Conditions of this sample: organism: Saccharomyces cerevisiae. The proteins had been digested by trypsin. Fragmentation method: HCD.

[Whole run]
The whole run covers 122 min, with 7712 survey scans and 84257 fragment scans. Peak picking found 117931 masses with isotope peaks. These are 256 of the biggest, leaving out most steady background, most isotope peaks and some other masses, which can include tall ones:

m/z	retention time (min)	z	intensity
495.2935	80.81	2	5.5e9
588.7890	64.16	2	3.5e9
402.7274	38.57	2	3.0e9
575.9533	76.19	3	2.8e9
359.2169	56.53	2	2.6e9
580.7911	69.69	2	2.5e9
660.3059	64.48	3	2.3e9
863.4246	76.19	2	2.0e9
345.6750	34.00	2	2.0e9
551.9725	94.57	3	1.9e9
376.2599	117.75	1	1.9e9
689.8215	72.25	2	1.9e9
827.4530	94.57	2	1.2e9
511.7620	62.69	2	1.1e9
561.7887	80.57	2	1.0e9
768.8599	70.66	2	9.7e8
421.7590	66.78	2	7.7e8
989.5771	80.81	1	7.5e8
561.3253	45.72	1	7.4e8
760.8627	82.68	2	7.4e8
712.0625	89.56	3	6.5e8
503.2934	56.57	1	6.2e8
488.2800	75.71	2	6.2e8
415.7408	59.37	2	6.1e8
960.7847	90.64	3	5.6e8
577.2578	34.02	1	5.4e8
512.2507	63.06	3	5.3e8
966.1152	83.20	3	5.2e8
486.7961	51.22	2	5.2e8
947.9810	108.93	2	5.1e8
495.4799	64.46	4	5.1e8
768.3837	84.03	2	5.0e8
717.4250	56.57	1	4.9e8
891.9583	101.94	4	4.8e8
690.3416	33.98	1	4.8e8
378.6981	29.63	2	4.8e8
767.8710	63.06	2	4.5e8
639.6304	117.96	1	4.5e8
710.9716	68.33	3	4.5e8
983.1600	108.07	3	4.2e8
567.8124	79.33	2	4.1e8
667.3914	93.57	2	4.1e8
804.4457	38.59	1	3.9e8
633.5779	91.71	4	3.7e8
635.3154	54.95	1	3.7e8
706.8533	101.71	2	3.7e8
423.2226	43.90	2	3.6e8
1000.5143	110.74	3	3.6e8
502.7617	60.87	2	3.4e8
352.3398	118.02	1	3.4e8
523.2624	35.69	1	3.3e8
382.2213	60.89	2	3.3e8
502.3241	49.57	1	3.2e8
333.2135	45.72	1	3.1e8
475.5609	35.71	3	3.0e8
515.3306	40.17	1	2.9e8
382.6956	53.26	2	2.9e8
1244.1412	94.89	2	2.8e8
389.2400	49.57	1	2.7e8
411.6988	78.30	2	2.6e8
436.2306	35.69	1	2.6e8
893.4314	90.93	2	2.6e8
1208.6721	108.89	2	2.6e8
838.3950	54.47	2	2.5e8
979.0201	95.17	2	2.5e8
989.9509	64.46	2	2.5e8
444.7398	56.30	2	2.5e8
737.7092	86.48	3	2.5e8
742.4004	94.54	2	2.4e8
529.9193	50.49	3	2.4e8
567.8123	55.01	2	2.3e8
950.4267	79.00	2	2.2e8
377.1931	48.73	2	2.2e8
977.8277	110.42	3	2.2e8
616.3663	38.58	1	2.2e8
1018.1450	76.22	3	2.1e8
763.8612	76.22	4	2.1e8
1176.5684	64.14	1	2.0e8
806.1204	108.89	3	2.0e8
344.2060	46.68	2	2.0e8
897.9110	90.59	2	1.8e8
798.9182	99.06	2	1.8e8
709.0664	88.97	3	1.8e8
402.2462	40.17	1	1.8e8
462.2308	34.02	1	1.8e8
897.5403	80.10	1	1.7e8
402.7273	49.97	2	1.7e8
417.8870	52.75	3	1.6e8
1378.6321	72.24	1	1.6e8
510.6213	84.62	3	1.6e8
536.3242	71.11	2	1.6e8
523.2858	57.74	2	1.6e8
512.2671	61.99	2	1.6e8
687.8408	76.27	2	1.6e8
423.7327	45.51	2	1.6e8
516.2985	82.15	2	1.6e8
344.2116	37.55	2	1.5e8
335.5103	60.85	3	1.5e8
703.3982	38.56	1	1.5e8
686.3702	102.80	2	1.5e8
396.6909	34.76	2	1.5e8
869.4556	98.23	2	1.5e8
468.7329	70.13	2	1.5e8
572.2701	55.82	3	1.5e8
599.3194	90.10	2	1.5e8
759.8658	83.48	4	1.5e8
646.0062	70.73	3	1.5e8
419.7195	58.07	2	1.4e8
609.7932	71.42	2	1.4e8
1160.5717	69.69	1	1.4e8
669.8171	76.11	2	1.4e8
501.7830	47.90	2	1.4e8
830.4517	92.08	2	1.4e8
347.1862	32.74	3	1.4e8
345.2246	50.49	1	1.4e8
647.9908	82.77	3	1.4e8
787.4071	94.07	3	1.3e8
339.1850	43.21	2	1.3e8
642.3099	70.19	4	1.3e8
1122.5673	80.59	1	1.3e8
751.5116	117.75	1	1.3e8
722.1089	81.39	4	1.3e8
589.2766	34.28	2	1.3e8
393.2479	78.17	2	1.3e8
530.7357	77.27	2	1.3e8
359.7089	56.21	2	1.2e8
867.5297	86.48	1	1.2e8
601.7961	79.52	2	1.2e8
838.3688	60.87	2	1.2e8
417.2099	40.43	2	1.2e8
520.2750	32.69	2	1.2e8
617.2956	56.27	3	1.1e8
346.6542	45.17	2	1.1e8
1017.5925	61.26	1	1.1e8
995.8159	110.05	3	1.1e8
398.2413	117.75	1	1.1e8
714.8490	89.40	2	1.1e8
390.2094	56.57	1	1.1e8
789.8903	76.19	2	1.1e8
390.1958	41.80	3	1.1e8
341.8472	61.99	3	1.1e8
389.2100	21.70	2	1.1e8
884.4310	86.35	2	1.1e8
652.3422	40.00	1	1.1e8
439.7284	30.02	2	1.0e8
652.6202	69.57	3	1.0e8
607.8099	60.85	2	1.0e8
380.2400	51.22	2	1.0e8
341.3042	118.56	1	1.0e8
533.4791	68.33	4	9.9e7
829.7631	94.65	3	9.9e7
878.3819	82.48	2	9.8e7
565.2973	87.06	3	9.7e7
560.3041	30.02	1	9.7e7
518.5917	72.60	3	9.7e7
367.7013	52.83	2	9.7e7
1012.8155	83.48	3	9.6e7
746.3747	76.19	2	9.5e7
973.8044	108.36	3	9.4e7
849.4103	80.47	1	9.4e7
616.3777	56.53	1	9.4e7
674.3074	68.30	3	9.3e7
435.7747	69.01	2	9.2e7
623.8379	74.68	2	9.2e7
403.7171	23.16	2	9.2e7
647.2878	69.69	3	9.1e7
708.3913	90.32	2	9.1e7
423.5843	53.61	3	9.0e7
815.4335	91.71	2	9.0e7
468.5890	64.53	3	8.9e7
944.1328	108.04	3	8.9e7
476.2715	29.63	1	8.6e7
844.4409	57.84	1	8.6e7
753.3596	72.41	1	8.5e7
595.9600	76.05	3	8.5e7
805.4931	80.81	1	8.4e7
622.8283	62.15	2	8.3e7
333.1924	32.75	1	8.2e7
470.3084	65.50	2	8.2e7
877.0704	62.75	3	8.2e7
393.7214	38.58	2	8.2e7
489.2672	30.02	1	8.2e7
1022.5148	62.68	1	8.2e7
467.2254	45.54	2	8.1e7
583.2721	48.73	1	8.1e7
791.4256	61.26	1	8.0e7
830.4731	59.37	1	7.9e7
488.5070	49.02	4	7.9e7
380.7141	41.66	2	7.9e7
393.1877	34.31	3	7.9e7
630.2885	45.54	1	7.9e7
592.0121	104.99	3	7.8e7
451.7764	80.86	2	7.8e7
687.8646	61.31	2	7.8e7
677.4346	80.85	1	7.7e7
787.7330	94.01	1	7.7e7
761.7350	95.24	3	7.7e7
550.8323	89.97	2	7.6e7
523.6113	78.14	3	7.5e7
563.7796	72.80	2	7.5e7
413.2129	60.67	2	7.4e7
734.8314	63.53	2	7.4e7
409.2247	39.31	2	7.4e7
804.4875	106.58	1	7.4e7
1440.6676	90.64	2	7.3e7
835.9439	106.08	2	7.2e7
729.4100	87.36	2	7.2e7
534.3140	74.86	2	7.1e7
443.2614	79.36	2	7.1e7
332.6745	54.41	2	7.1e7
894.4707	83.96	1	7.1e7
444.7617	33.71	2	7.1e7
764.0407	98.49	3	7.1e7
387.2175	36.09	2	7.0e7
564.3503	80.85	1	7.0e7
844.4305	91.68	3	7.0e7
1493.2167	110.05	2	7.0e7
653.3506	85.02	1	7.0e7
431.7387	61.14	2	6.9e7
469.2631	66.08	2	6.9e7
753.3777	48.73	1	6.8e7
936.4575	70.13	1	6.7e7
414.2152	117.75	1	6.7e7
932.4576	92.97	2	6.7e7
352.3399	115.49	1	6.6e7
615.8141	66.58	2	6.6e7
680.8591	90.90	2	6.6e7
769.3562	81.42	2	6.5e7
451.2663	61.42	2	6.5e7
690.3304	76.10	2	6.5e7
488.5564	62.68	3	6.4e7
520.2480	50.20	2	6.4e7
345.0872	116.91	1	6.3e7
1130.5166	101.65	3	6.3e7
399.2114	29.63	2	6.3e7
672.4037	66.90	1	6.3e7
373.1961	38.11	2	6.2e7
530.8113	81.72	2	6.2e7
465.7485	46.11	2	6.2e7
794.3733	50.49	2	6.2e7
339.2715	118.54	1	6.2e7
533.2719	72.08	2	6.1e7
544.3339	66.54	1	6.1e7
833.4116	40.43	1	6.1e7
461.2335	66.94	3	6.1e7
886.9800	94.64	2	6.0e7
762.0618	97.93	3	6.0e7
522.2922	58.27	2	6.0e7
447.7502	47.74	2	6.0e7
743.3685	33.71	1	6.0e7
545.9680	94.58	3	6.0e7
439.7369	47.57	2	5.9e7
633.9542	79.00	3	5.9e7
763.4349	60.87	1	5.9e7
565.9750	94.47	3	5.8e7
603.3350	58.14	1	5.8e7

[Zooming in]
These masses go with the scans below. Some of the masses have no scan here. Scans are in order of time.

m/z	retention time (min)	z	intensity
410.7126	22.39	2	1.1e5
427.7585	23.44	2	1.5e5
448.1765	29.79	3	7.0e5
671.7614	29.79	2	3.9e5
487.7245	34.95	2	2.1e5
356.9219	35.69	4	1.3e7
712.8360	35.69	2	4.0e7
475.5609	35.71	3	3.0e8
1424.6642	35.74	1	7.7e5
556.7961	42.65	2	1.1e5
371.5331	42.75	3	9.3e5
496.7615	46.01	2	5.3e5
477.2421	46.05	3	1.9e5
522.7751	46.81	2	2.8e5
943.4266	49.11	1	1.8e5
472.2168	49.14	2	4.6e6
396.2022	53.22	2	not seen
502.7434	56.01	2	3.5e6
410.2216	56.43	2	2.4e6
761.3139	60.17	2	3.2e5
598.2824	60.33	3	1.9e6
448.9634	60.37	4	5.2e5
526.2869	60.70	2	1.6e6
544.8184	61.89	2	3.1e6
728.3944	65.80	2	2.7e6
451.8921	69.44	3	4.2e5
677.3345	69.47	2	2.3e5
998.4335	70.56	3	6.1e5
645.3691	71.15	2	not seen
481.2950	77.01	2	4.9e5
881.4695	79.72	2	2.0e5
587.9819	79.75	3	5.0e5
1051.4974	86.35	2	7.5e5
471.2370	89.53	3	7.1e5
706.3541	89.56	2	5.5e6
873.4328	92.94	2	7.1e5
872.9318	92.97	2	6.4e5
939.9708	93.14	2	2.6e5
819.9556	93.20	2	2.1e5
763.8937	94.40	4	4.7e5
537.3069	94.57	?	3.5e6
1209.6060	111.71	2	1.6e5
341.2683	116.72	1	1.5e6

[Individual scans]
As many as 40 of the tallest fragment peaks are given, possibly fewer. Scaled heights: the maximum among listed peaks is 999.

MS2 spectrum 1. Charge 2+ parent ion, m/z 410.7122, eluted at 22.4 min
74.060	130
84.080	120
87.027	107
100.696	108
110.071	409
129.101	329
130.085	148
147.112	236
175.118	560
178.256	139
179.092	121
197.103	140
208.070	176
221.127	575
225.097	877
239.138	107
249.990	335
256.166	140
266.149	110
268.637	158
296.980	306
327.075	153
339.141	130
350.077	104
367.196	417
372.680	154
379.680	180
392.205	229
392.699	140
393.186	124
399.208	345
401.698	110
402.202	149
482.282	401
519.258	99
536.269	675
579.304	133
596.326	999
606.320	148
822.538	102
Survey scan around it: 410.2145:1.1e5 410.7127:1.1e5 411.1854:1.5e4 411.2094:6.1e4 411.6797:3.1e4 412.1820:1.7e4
Match: SHNAHVR
Match probability: 95%
Also possible: none in contention
Peak labels:
110.07	imm H
175.12	y1
197.10	a2
225.10	b2
339.14	b3
367.20	y6(2+)
402.20	precursor-17(2+)
482.28	y4
579.30	y5-17
596.33	y5

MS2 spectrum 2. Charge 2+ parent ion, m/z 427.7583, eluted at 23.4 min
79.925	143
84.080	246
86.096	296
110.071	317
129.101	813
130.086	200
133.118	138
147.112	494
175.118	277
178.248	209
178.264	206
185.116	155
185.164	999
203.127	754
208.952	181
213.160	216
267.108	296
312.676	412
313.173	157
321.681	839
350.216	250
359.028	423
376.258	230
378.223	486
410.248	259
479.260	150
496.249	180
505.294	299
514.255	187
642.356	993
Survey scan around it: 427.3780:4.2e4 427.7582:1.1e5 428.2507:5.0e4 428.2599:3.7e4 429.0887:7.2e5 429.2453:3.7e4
Match: VIHETKK
Match probability: 98%
Also possible: none in contention
Peak labels:
84.08	imm K-17
86.10	imm L/I
110.07	imm H
129.10	y1-18
130.09	y1-17
147.11	y1
185.16	a2
213.16	b2
267.11	internal-HE
312.68	y5-18(2+)
321.68	y5(2+)
350.22	b3
376.26	y3
378.22	y6(2+)
479.26	b4
496.25	internal-HETK
505.29	y4
642.36	y5

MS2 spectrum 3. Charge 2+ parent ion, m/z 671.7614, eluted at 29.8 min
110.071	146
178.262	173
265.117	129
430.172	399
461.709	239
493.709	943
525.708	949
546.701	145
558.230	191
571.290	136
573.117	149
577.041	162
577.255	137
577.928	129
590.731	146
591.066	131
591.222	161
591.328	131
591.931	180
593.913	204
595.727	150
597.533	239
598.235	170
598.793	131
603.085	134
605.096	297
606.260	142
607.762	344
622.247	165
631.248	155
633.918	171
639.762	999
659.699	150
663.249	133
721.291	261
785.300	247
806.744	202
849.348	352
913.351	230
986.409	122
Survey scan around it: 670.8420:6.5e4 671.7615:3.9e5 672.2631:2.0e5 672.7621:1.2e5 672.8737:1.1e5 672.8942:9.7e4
Match: YEHQDM(+15.99)NM(+15.99)SR
Match probability: 90%
Also possible: none in contention
Peak labels:
110.07	imm H
265.12	a2
430.17	b3
493.71	y8-64(2+)
525.71	y8(2+)
558.23	b4
639.76	precursor-64(2+)
663.25	precursor-17(2+)
721.29	y6-64
849.35	y7-64
913.35	y7
986.41	y8-64

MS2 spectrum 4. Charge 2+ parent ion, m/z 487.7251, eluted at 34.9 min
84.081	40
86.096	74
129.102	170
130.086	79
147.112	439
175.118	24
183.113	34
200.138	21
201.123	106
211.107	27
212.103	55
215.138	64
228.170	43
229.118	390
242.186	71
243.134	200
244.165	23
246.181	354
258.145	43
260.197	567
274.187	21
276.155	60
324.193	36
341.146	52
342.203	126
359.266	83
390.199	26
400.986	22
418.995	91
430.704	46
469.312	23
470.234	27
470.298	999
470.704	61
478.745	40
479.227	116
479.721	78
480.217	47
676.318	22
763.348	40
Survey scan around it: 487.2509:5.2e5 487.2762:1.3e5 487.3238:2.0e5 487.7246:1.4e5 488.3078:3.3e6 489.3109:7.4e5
Match: NPSEEAAEK
Match probability: 99%
Also possible: none in contention
Peak labels:
84.08	imm K-17
129.10	y1-18
130.09	y1-17
147.11	y1
212.10	b2
258.15	y2-18
276.16	y2
430.70	y8(2+)
676.32	y6
763.35	y7

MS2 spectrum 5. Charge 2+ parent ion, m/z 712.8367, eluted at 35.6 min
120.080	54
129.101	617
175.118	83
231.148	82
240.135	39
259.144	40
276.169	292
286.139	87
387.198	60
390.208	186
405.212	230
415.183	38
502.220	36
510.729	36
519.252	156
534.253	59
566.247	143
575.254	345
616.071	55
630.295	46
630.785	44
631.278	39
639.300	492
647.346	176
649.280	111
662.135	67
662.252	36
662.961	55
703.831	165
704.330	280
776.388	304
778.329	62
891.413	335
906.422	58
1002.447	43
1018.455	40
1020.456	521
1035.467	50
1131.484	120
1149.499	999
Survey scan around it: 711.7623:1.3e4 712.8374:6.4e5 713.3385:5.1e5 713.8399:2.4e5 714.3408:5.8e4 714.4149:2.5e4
Match: FKEEDEKESQR
Match probability: 99%
Also possible: none in contention
Peak labels:
120.08	imm F
175.12	y1
259.14	b2-17
276.17	b2
387.20	b3-18
390.21	y3
405.21	b3
502.22	y4-17
510.73	y8(2+)
519.25	y4
534.25	b4
566.25	y9-18(2+)
575.25	y9(2+)
630.30	y10-18(2+)
630.79	y10-17(2+)
639.30	y10(2+)
647.35	y5
649.28	b5
703.83	precursor-18(2+)
704.33	precursor-18(2+) isotope
776.39	y6
778.33	b6
891.41	y7
906.42	b7
1002.45	y8-18
1020.46	y8
1035.47	b8
1131.48	y9-18
1149.50	y9

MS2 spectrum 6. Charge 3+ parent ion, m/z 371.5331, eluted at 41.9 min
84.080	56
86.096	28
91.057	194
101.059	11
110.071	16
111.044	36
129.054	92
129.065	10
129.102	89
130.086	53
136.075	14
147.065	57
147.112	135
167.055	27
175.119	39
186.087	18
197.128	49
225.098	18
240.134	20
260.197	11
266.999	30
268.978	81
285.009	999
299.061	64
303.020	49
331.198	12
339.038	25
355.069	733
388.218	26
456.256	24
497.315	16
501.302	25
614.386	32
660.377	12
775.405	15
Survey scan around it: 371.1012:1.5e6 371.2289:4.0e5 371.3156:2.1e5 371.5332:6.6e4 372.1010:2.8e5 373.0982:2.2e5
Match: ISHDYPRPK
Match probability: 90%
Also possible: none in contention
Peak labels:
84.08	imm K-17
86.10	imm L/I
110.07	imm H
129.10	y1-18
130.09	y1-17
136.08	imm Y
147.11	y1
497.32	y4
660.38	y5
775.41	y6

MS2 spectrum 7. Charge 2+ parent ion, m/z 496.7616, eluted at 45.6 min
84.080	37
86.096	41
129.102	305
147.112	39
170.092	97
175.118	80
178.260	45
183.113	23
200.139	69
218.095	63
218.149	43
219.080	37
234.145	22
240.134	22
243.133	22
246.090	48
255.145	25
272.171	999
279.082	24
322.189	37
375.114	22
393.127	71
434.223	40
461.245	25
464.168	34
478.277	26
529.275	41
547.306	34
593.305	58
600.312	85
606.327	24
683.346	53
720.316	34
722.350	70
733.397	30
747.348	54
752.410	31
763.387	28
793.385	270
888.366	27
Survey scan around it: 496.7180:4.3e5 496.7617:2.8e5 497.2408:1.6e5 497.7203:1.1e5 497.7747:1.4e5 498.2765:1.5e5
Match: AKAEAAEFR
Match probability: 99%
Also possible: none in contention
Peak labels:
84.08	imm K-17
175.12	y1
183.11	b2-17
200.14	b2
322.19	y2
461.25	y8(2+)
593.31	y5
722.35	y6
793.39	y7

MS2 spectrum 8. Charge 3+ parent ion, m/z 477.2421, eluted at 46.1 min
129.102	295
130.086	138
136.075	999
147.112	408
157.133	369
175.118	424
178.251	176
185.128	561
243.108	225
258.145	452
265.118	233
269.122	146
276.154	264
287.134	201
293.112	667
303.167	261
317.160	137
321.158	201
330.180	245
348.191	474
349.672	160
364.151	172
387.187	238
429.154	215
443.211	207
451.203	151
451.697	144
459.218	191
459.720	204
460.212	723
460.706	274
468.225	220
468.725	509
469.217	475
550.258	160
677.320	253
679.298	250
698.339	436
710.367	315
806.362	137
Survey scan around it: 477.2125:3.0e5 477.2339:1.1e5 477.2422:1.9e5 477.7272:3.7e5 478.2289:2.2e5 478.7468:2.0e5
Match: AHSISHVPGTHMR
Match probability: 90%
Also possible: none in contention
Peak labels:
175.12	y1
317.16	b6(2+)
349.67	y6(2+)
443.21	y3
459.22	y8-17(2+)
459.72	y8-17(2+) isotope
698.34	y6

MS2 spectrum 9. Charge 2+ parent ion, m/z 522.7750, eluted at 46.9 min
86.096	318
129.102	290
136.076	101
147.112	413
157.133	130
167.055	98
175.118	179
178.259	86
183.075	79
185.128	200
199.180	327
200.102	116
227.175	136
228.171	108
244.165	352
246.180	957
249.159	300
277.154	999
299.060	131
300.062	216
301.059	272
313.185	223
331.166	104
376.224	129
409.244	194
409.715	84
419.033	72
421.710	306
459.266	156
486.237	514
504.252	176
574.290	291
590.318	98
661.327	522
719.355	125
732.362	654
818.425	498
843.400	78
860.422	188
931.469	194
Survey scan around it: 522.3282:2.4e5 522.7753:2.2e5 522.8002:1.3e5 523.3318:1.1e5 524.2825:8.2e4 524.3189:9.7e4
Match: IAQASN(+0.98)GNLR
Match probability: 99%
Also possible: none in contention
Peak labels:
86.10	imm L/I
157.13	a2
175.12	y1
185.13	b2
313.19	b3
331.17	y6(2+)
421.71	y8-18(2+)
459.27	y4
574.29	y5
661.33	y6
732.36	y7
843.40	y8-17
860.42	y8
931.47	y9

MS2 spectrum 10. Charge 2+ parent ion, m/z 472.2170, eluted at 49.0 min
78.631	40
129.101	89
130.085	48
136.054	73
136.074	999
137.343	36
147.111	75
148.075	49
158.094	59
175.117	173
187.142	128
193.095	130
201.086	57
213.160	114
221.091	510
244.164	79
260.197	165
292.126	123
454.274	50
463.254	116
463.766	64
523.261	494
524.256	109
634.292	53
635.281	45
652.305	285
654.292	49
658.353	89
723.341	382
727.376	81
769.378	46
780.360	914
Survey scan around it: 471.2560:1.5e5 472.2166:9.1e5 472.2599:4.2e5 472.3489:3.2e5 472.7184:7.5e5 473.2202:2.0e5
Match: YGAEGQYR
Match probability: 99%
Also possible: none in contention
Peak labels:
136.07	imm Y
158.09	y1-17
175.12	y1
193.10	a2
201.09	internal-AE
221.09	b2
292.13	b3
523.26	y4
634.29	y5-18
635.28	y5-17
652.31	y5
723.34	y6
780.36	y7

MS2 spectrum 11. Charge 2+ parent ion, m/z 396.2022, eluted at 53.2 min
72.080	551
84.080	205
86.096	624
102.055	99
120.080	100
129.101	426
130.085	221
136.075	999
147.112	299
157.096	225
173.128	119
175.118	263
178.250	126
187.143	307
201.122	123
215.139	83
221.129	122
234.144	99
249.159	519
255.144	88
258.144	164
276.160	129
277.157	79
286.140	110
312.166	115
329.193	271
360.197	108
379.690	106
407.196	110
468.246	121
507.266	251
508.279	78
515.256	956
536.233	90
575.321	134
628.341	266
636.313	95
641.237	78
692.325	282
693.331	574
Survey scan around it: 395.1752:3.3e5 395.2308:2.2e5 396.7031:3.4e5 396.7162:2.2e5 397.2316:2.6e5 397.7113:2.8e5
Match: VGVEMEK
Match probability: 99%
Also possible: none in contention
Peak labels:
72.08	imm V
84.08	imm K-17
102.06	imm E
129.10	a2
130.09	y1-17
147.11	y1
157.10	b2
258.14	y2-18
276.16	y2
286.14	internal-GVE
407.20	y3
536.23	y4
692.33	y6

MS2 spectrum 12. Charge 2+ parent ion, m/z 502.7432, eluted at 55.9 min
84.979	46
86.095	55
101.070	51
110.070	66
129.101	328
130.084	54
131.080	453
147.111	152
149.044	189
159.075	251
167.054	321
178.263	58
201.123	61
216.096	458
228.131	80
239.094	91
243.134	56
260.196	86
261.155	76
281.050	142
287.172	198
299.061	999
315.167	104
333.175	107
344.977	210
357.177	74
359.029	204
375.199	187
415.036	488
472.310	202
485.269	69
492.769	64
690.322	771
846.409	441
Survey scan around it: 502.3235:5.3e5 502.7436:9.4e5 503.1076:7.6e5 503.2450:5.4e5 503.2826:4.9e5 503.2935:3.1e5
Match: SAGVWENNK
Match probability: 99%
Also possible: none in contention
Peak labels:
129.10	y1-18
130.08	y1-17
131.08	a2
147.11	y1
159.08	b2
216.10	b3
261.16	y2
287.17	a4
315.17	b4
375.20	y3
690.32	y5
846.41	y7

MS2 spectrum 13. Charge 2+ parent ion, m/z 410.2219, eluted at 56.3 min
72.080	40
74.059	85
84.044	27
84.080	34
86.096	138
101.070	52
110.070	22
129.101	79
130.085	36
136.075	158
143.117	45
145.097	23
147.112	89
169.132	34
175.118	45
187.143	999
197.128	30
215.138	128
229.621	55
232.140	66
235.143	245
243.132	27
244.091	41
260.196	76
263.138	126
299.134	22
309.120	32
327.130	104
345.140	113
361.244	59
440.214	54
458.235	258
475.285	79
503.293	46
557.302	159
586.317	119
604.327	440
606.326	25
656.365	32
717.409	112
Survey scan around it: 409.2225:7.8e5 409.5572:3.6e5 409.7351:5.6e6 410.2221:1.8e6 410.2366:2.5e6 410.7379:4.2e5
Match: YVVPEGR
Match probability: 99%
Also possible: none in contention
Peak labels:
72.08	imm V
84.04	imm E-18
136.08	imm Y
175.12	y1
229.62	y4(2+)
232.14	y2
235.14	a2
263.14	b2
458.24	y4
557.30	y5
656.37	y6

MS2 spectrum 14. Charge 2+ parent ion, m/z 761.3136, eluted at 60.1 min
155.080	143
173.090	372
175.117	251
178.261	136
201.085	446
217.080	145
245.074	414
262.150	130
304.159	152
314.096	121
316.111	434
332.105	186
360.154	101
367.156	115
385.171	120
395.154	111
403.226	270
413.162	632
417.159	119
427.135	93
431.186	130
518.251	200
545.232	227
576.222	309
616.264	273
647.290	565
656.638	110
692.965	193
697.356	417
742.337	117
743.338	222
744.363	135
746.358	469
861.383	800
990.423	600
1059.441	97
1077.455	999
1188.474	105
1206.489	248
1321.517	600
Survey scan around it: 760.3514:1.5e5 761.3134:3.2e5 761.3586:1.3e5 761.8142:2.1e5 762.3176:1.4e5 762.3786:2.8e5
Match: AEDESEDVEDVER
Match probability: 99%
Also possible: none in contention
Peak labels:
173.09	a2
175.12	y1
201.09	b2
217.08	internal-ES
245.07	internal-ED
304.16	y2
314.10	internal-DES-18
316.11	b3
332.11	internal-DES
403.23	y3
518.25	y4
647.29	y5
746.36	y6
861.38	y7
990.42	y8
1059.44	y9-18
1077.46	y9
1206.49	y10
1321.52	y11

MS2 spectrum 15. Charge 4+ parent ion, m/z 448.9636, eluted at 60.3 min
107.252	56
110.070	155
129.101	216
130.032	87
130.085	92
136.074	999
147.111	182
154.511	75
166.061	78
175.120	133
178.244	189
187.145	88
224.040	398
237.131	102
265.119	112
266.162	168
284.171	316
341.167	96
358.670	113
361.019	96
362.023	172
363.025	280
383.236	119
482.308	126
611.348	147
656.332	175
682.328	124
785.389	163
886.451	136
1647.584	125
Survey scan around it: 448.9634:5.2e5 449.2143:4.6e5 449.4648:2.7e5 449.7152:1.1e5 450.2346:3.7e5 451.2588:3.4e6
Match: YESHNLYTC[+71.0371]EVVHK
Match probability: 90%
Also possible: none in contention
Peak labels:
110.07	imm H
129.10	y1-18
130.09	y1-17
136.07	imm Y
147.11	y1
237.13	internal-VH
265.12	a2
266.16	y2-18
284.17	y2
383.24	y3
482.31	y4
611.35	y5
785.39	y6
886.45	y7

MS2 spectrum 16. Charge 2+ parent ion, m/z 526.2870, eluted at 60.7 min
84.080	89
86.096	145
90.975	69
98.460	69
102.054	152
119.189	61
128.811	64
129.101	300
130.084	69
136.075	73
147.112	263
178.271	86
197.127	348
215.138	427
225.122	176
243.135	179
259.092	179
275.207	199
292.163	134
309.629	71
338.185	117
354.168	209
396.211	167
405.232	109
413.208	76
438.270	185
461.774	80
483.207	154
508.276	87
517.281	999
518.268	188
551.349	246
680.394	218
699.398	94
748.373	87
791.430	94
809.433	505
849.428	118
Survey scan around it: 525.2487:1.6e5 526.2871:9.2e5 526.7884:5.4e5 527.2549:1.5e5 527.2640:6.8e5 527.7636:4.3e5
Match: ELEELYKK
Match probability: 99%
Also possible: none in contention
Peak labels:
84.08	imm K-17
86.10	imm L/I
102.05	a1
129.10	y1-18
130.08	y1-17
136.08	imm Y
147.11	y1
215.14	a2
225.12	b2-18
243.14	b2
259.09	internal-EE
275.21	y2
292.16	internal-YK
354.17	b3-18
396.21	y6-18(2+)
405.23	y6(2+)
438.27	y3
461.77	y7(2+)
483.21	b4-18
517.28	precursor-18(2+)
551.35	y4
680.39	y5
791.43	y6-18
809.43	y6

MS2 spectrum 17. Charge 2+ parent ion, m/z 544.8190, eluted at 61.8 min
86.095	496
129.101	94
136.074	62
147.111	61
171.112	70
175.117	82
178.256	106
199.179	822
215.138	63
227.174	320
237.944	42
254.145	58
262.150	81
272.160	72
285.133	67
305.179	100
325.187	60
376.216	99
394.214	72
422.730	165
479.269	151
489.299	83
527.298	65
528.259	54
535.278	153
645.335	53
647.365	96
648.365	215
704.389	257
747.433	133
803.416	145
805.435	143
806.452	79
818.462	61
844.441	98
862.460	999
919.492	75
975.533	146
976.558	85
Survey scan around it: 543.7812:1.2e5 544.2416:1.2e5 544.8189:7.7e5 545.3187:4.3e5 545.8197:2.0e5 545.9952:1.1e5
Match: ILGTGGTIASKA
Match probability: 99%
Also possible: none in contention
Peak labels:
86.10	imm L/I
171.11	internal-LG
199.18	a2
215.14	internal-TI
227.17	b2
272.16	internal-LGT
305.18	y3
376.22	y4
394.21	y9-18(2+)
422.73	y10-18(2+)
479.27	y11-18(2+)
489.30	y5
647.37	y7
704.39	y8
805.44	y9
844.44	y10-18
862.46	y10
975.53	y11

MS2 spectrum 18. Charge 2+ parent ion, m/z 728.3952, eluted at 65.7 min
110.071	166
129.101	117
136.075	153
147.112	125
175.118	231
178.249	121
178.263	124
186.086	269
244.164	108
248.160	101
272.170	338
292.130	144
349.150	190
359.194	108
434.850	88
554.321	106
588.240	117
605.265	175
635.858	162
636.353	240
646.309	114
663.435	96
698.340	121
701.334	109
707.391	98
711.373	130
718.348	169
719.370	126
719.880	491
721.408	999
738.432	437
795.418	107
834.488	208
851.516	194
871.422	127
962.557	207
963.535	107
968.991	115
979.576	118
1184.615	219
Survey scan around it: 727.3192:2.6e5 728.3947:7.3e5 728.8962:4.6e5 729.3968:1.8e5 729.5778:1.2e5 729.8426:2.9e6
Match: ANYQQLPVNRPR
Match probability: 99%
Also possible: none in contention
Peak labels:
136.08	imm Y
175.12	y1
186.09	b2
272.17	y2
292.13	internal-YQ
349.15	b3
554.32	y9(2+)
588.24	b5-17
605.27	b5
635.86	y10(2+)
718.35	b6
719.88	precursor-17(2+)
721.41	y6-17
738.43	y6
834.49	y7-17
851.52	y7
962.56	y8-17
979.58	y8
1184.62	b10

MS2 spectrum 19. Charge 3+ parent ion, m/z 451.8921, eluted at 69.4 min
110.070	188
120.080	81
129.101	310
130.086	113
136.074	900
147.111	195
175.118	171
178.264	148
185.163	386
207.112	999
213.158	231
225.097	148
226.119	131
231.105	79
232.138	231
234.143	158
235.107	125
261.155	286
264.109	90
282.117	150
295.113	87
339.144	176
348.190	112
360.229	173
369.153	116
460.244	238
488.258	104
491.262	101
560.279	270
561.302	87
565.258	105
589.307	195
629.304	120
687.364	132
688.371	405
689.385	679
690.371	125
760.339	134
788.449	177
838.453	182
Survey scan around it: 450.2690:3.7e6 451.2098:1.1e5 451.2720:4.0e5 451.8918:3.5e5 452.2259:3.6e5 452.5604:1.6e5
Match: AYSGHSFIMVNK
Match probability: 99%
Also possible: none in contention
Peak labels:
110.07	imm H
120.08	imm F
129.10	y1-18
130.09	y1-17
136.07	imm Y
147.11	y1
207.11	a2
225.10	internal-HS
235.11	b2
261.16	y2
264.11	internal-SGH-18
282.12	internal-SGH
348.19	internal-SFI
360.23	y3
369.15	internal-SGHS
488.26	y8(2+)
491.26	y4
560.28	y10(2+)
838.45	y7

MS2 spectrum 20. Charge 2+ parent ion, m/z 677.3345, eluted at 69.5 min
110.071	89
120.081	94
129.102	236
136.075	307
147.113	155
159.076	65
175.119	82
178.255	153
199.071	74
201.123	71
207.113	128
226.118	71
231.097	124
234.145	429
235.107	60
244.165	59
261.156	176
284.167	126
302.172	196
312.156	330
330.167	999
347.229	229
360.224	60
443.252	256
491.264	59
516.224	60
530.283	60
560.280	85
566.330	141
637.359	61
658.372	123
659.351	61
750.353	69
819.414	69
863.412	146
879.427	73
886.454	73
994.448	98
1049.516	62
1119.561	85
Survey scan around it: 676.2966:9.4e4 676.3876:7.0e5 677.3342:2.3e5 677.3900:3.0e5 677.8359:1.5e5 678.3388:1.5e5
The same neutral mass as scan 19, in a different charge state and at about the same time. The peaks in common include that scan's b2, y1, y2, y3, y4 and y10(2+).
Match: AYSGHSFIMVNK
Match probability: 99%
Also possible: none in contention
Peak labels:
110.07	imm H
120.08	imm F
129.10	y1-18
136.08	imm Y
147.11	y1
207.11	a2
235.11	b2
261.16	y2
360.22	y3
491.26	y4
516.22	b5
560.28	y10(2+)
863.41	b8
994.45	b9
1119.56	y10

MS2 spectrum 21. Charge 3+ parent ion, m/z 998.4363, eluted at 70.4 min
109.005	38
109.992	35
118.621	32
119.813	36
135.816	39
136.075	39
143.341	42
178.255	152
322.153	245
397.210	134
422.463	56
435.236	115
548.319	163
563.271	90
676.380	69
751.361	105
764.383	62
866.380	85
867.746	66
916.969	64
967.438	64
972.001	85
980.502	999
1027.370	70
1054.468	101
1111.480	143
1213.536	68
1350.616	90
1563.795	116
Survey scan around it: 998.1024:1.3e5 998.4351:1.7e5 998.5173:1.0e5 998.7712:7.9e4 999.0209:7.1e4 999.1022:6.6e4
Match: LGFDM(+15.99)SANHYVVNDNSTGSTDSTGSTGNK via the M+1 peak
Match probability: 90%
Also possible: none in contention
Peak labels:
136.08	imm Y
563.27	y6
751.36	y8
866.38	y9
967.44	y10
1054.47	y11
1111.48	y12
1350.62	b12

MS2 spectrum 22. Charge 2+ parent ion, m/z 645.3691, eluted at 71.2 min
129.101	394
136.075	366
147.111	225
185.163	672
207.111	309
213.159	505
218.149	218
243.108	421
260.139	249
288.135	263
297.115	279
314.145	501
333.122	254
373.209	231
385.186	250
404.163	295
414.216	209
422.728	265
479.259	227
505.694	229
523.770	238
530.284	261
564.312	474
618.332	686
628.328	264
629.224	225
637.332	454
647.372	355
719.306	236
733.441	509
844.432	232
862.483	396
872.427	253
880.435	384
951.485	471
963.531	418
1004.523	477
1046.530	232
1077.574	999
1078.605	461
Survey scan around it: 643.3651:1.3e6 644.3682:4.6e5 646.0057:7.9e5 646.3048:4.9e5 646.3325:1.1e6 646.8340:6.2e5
Match: VLNTETSTLIAK
Match probability: 99%
Also possible: none in contention
Peak labels:
129.10	y1-18
147.11	y1
185.16	a2
213.16	b2
218.15	y2
530.28	y10-18(2+)
733.44	y7
862.48	y8
963.53	y9
1077.57	y10

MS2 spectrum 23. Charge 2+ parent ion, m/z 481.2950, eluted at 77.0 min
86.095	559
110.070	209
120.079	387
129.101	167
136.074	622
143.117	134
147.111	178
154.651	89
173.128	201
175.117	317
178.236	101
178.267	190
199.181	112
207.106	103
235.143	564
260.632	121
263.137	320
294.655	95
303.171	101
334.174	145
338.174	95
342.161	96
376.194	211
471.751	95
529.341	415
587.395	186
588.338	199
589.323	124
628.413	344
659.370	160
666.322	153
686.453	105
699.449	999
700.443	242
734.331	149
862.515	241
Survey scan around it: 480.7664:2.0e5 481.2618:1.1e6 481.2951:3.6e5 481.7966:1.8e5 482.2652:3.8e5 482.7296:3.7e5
Match: VYAVILQR
Match probability: 99%
Also possible: none in contention
Peak labels:
86.10	imm L/I
136.07	imm Y
175.12	y1
235.14	a2
263.14	b2
303.17	y2
334.17	b3
529.34	y4
628.41	y5
699.45	y6
862.52	y7

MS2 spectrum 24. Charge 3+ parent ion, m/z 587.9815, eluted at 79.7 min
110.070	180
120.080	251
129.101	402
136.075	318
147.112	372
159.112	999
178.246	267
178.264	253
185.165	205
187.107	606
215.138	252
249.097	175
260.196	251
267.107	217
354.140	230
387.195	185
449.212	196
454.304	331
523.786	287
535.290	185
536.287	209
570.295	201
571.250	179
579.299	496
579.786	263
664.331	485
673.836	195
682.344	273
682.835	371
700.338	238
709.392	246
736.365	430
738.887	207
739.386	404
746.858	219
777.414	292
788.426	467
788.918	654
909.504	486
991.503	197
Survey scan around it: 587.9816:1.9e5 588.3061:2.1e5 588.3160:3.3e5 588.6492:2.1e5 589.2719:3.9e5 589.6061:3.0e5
Match: SVVIEDKDVIETC[+71.0371]LK
Match probability: 90%
Also possible: none in contention
Peak labels:
129.10	y1-18
147.11	y1
159.11	a2
187.11	b2
260.20	y2
535.29	y4
664.33	y5
673.84	y11-17(2+)
682.34	y11(2+)
738.89	y12(2+)
777.41	y6
788.43	y13(2+)
991.50	y8

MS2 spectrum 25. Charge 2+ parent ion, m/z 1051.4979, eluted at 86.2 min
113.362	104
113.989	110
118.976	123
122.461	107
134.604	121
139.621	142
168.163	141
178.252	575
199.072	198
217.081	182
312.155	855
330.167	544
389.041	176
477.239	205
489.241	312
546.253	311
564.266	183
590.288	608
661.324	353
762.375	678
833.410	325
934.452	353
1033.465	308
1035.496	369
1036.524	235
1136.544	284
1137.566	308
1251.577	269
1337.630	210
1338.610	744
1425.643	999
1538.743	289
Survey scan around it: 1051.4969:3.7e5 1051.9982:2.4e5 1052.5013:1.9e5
Match: DTLFSLSSDTTTATATNNNK
Match probability: 99%
Also possible: none in contention
Peak labels:
199.07	b2-18
217.08	b2
312.16	b3-18
330.17	b3
477.24	b4
489.24	y4
546.25	b5-18
564.27	b5
590.29	y5
661.32	y6
762.38	y7
833.41	y8
934.45	y9
1035.50	y10
1136.54	y11
1251.58	y12
1338.61	y13
1425.64	y14
1538.74	y15

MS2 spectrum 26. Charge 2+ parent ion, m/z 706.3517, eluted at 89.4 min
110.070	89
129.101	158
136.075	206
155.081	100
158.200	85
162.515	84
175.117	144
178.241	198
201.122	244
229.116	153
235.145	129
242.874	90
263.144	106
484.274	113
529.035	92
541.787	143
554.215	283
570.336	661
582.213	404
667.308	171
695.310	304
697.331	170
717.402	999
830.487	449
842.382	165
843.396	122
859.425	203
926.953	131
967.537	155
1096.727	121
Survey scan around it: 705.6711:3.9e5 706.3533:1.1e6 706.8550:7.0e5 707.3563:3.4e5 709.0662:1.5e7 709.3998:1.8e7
Match: AEEDHIFPANLR
Match probability: 99%
Also possible: none in contention
Peak labels:
110.07	imm H
175.12	y1
484.27	y8(2+)
541.79	y9(2+)
554.22	a5
570.34	y5
582.21	b5
695.31	b6
717.40	y6
830.49	y7
842.38	b7
967.54	y8

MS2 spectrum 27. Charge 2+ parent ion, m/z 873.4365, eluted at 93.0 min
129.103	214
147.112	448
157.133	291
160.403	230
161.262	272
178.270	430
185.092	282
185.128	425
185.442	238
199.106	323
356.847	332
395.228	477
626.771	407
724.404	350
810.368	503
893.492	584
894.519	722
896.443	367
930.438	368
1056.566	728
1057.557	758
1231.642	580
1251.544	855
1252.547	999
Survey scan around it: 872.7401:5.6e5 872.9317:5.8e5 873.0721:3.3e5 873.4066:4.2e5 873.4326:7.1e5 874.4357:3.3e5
Match: LANDTC[+71.0371]YGLASAVFTK via the M+1 peak
Match probability: 80%
Also possible: none in contention
Peak labels:
129.10	y1-18
147.11	y1
157.13	a2
185.13	b2
395.23	y3
893.49	y9
1056.57	y10
1251.54	b12
1252.55	b12 isotope

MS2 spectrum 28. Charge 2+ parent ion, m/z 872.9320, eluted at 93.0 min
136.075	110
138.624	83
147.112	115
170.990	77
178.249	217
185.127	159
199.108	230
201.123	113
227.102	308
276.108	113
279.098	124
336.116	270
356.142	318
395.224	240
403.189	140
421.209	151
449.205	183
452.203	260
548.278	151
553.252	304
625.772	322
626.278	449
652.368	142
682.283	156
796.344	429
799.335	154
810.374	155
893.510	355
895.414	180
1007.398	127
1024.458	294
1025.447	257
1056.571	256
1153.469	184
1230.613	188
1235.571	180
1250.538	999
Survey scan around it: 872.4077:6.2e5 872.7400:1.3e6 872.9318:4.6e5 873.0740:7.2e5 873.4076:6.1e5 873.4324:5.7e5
Match: LANDTC[+71.0371]YGLASAVFTK
Match probability: 90%
Also possible: none in contention
Peak labels:
136.08	imm Y
147.11	y1
185.13	b2
395.22	y3
652.37	y6
893.51	y9
1056.57	y10
1230.61	y11

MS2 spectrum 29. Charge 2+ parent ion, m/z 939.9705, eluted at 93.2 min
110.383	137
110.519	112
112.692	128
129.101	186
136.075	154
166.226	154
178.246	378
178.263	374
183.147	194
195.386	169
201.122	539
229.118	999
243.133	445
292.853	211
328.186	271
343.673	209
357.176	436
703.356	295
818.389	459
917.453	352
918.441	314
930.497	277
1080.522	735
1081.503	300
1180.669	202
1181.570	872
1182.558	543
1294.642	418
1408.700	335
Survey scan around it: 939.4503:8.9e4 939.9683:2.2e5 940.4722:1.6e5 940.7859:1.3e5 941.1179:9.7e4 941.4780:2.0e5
Match: EVLENLTYVDDNDVLK
Match probability: 99%
Also possible: none in contention
Peak labels:
129.10	y1-18
136.08	imm Y
201.12	a2
229.12	b2
243.13	internal-LE
328.19	internal-DVL
357.18	internal-LEN
703.36	y6
818.39	y7
917.45	y8
1080.52	y9
1181.57	y10
1294.64	y11
1408.70	y12

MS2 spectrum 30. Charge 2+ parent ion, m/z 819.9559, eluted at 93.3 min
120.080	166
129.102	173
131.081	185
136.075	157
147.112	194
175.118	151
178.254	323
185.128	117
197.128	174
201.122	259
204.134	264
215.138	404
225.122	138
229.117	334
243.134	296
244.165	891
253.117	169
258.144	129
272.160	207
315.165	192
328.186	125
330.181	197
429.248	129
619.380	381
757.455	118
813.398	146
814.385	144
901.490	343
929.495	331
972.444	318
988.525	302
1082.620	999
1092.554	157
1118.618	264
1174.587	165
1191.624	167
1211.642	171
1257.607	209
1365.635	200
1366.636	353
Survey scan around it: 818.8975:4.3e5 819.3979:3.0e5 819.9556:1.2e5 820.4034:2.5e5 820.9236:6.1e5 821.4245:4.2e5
Match: LSNLEPDILITTPGR
Match probability: 90%
Also possible: none in contention
Peak labels:
175.12	y1
201.12	b2
315.17	b3
757.46	y7
1082.62	y10

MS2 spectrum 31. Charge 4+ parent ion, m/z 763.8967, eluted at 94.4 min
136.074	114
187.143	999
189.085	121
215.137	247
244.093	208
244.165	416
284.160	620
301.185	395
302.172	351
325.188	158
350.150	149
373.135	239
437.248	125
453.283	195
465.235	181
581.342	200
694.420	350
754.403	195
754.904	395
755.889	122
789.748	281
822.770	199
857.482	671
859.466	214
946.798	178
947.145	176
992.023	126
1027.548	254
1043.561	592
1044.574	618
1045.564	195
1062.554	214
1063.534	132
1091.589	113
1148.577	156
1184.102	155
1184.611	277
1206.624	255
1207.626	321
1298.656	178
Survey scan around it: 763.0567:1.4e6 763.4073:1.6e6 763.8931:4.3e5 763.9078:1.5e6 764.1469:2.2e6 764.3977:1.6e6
Match: unknown

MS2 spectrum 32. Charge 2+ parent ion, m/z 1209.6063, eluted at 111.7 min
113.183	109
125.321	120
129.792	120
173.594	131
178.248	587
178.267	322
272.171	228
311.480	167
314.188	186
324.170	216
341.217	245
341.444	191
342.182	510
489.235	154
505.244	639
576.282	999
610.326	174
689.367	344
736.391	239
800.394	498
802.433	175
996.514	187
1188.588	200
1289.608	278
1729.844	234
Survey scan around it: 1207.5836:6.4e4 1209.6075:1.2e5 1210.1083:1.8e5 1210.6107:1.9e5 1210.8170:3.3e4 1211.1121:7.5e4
Match: (+42.01)-LWYAILQAQTETGTPFM(+15.99)VYK
Match probability: 40%
Also possible: none in contention
Peak labels:
314.19	a2
324.17	b2-18
342.18	b2
505.24	b3
576.28	b4
689.37	b5
800.39	y6
1289.61	y11
1729.84	y15

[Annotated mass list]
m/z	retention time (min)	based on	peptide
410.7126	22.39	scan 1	SHNAHVR
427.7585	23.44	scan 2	VIHETKK
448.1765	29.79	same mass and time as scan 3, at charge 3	YEHQDM(+15.99)NM(+15.99)SR
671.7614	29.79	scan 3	YEHQDM(+15.99)NM(+15.99)SR
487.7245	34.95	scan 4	NPSEEAAEK
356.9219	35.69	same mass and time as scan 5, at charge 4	FKEEDEKESQR
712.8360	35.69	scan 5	FKEEDEKESQR
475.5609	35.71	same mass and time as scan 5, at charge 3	FKEEDEKESQR
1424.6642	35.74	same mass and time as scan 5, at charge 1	FKEEDEKESQR
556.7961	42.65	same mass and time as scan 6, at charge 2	ISHDYPRPK
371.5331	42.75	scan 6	ISHDYPRPK
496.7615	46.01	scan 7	AKAEAAEFR
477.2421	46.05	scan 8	AHSISHVPGTHMR
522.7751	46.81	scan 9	IAQASN(+0.98)GNLR
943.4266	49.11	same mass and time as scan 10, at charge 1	YGAEGQYR
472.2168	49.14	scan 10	YGAEGQYR
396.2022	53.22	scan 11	VGVEMEK
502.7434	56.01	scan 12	SAGVWENNK
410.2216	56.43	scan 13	YVVPEGR
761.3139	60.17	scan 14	AEDESEDVEDVER
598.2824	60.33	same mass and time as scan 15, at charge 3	YESHNLYTC[+71.0371]EVVHK
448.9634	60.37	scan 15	YESHNLYTC[+71.0371]EVVHK
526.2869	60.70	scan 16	ELEELYKK
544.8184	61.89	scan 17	ILGTGGTIASKA
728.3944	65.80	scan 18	ANYQQLPVNRPR
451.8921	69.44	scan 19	AYSGHSFIMVNK
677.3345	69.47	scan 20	AYSGHSFIMVNK
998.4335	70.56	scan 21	LGFDM(+15.99)SANHYVVNDNSTGSTDSTGSTGNK via the M+1 peak
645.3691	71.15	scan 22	VLNTETSTLIAK
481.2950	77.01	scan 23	VYAVILQR
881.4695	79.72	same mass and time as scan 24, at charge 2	SVVIEDKDVIETC[+71.0371]LK
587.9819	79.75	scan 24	SVVIEDKDVIETC[+71.0371]LK
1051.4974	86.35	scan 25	DTLFSLSSDTTTATATNNNK
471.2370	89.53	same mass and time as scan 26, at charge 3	AEEDHIFPANLR
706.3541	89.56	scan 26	AEEDHIFPANLR
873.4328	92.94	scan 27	LANDTC[+71.0371]YGLASAVFTK via the M+1 peak (uncertain)
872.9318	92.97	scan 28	LANDTC[+71.0371]YGLASAVFTK
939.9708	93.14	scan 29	EVLENLTYVDDNDVLK
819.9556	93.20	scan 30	LSNLEPDILITTPGR
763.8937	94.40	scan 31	no label
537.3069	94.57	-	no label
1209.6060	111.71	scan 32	(+42.01)-LWYAILQAQTETGTPFM(+15.99)VYK (only a guess)
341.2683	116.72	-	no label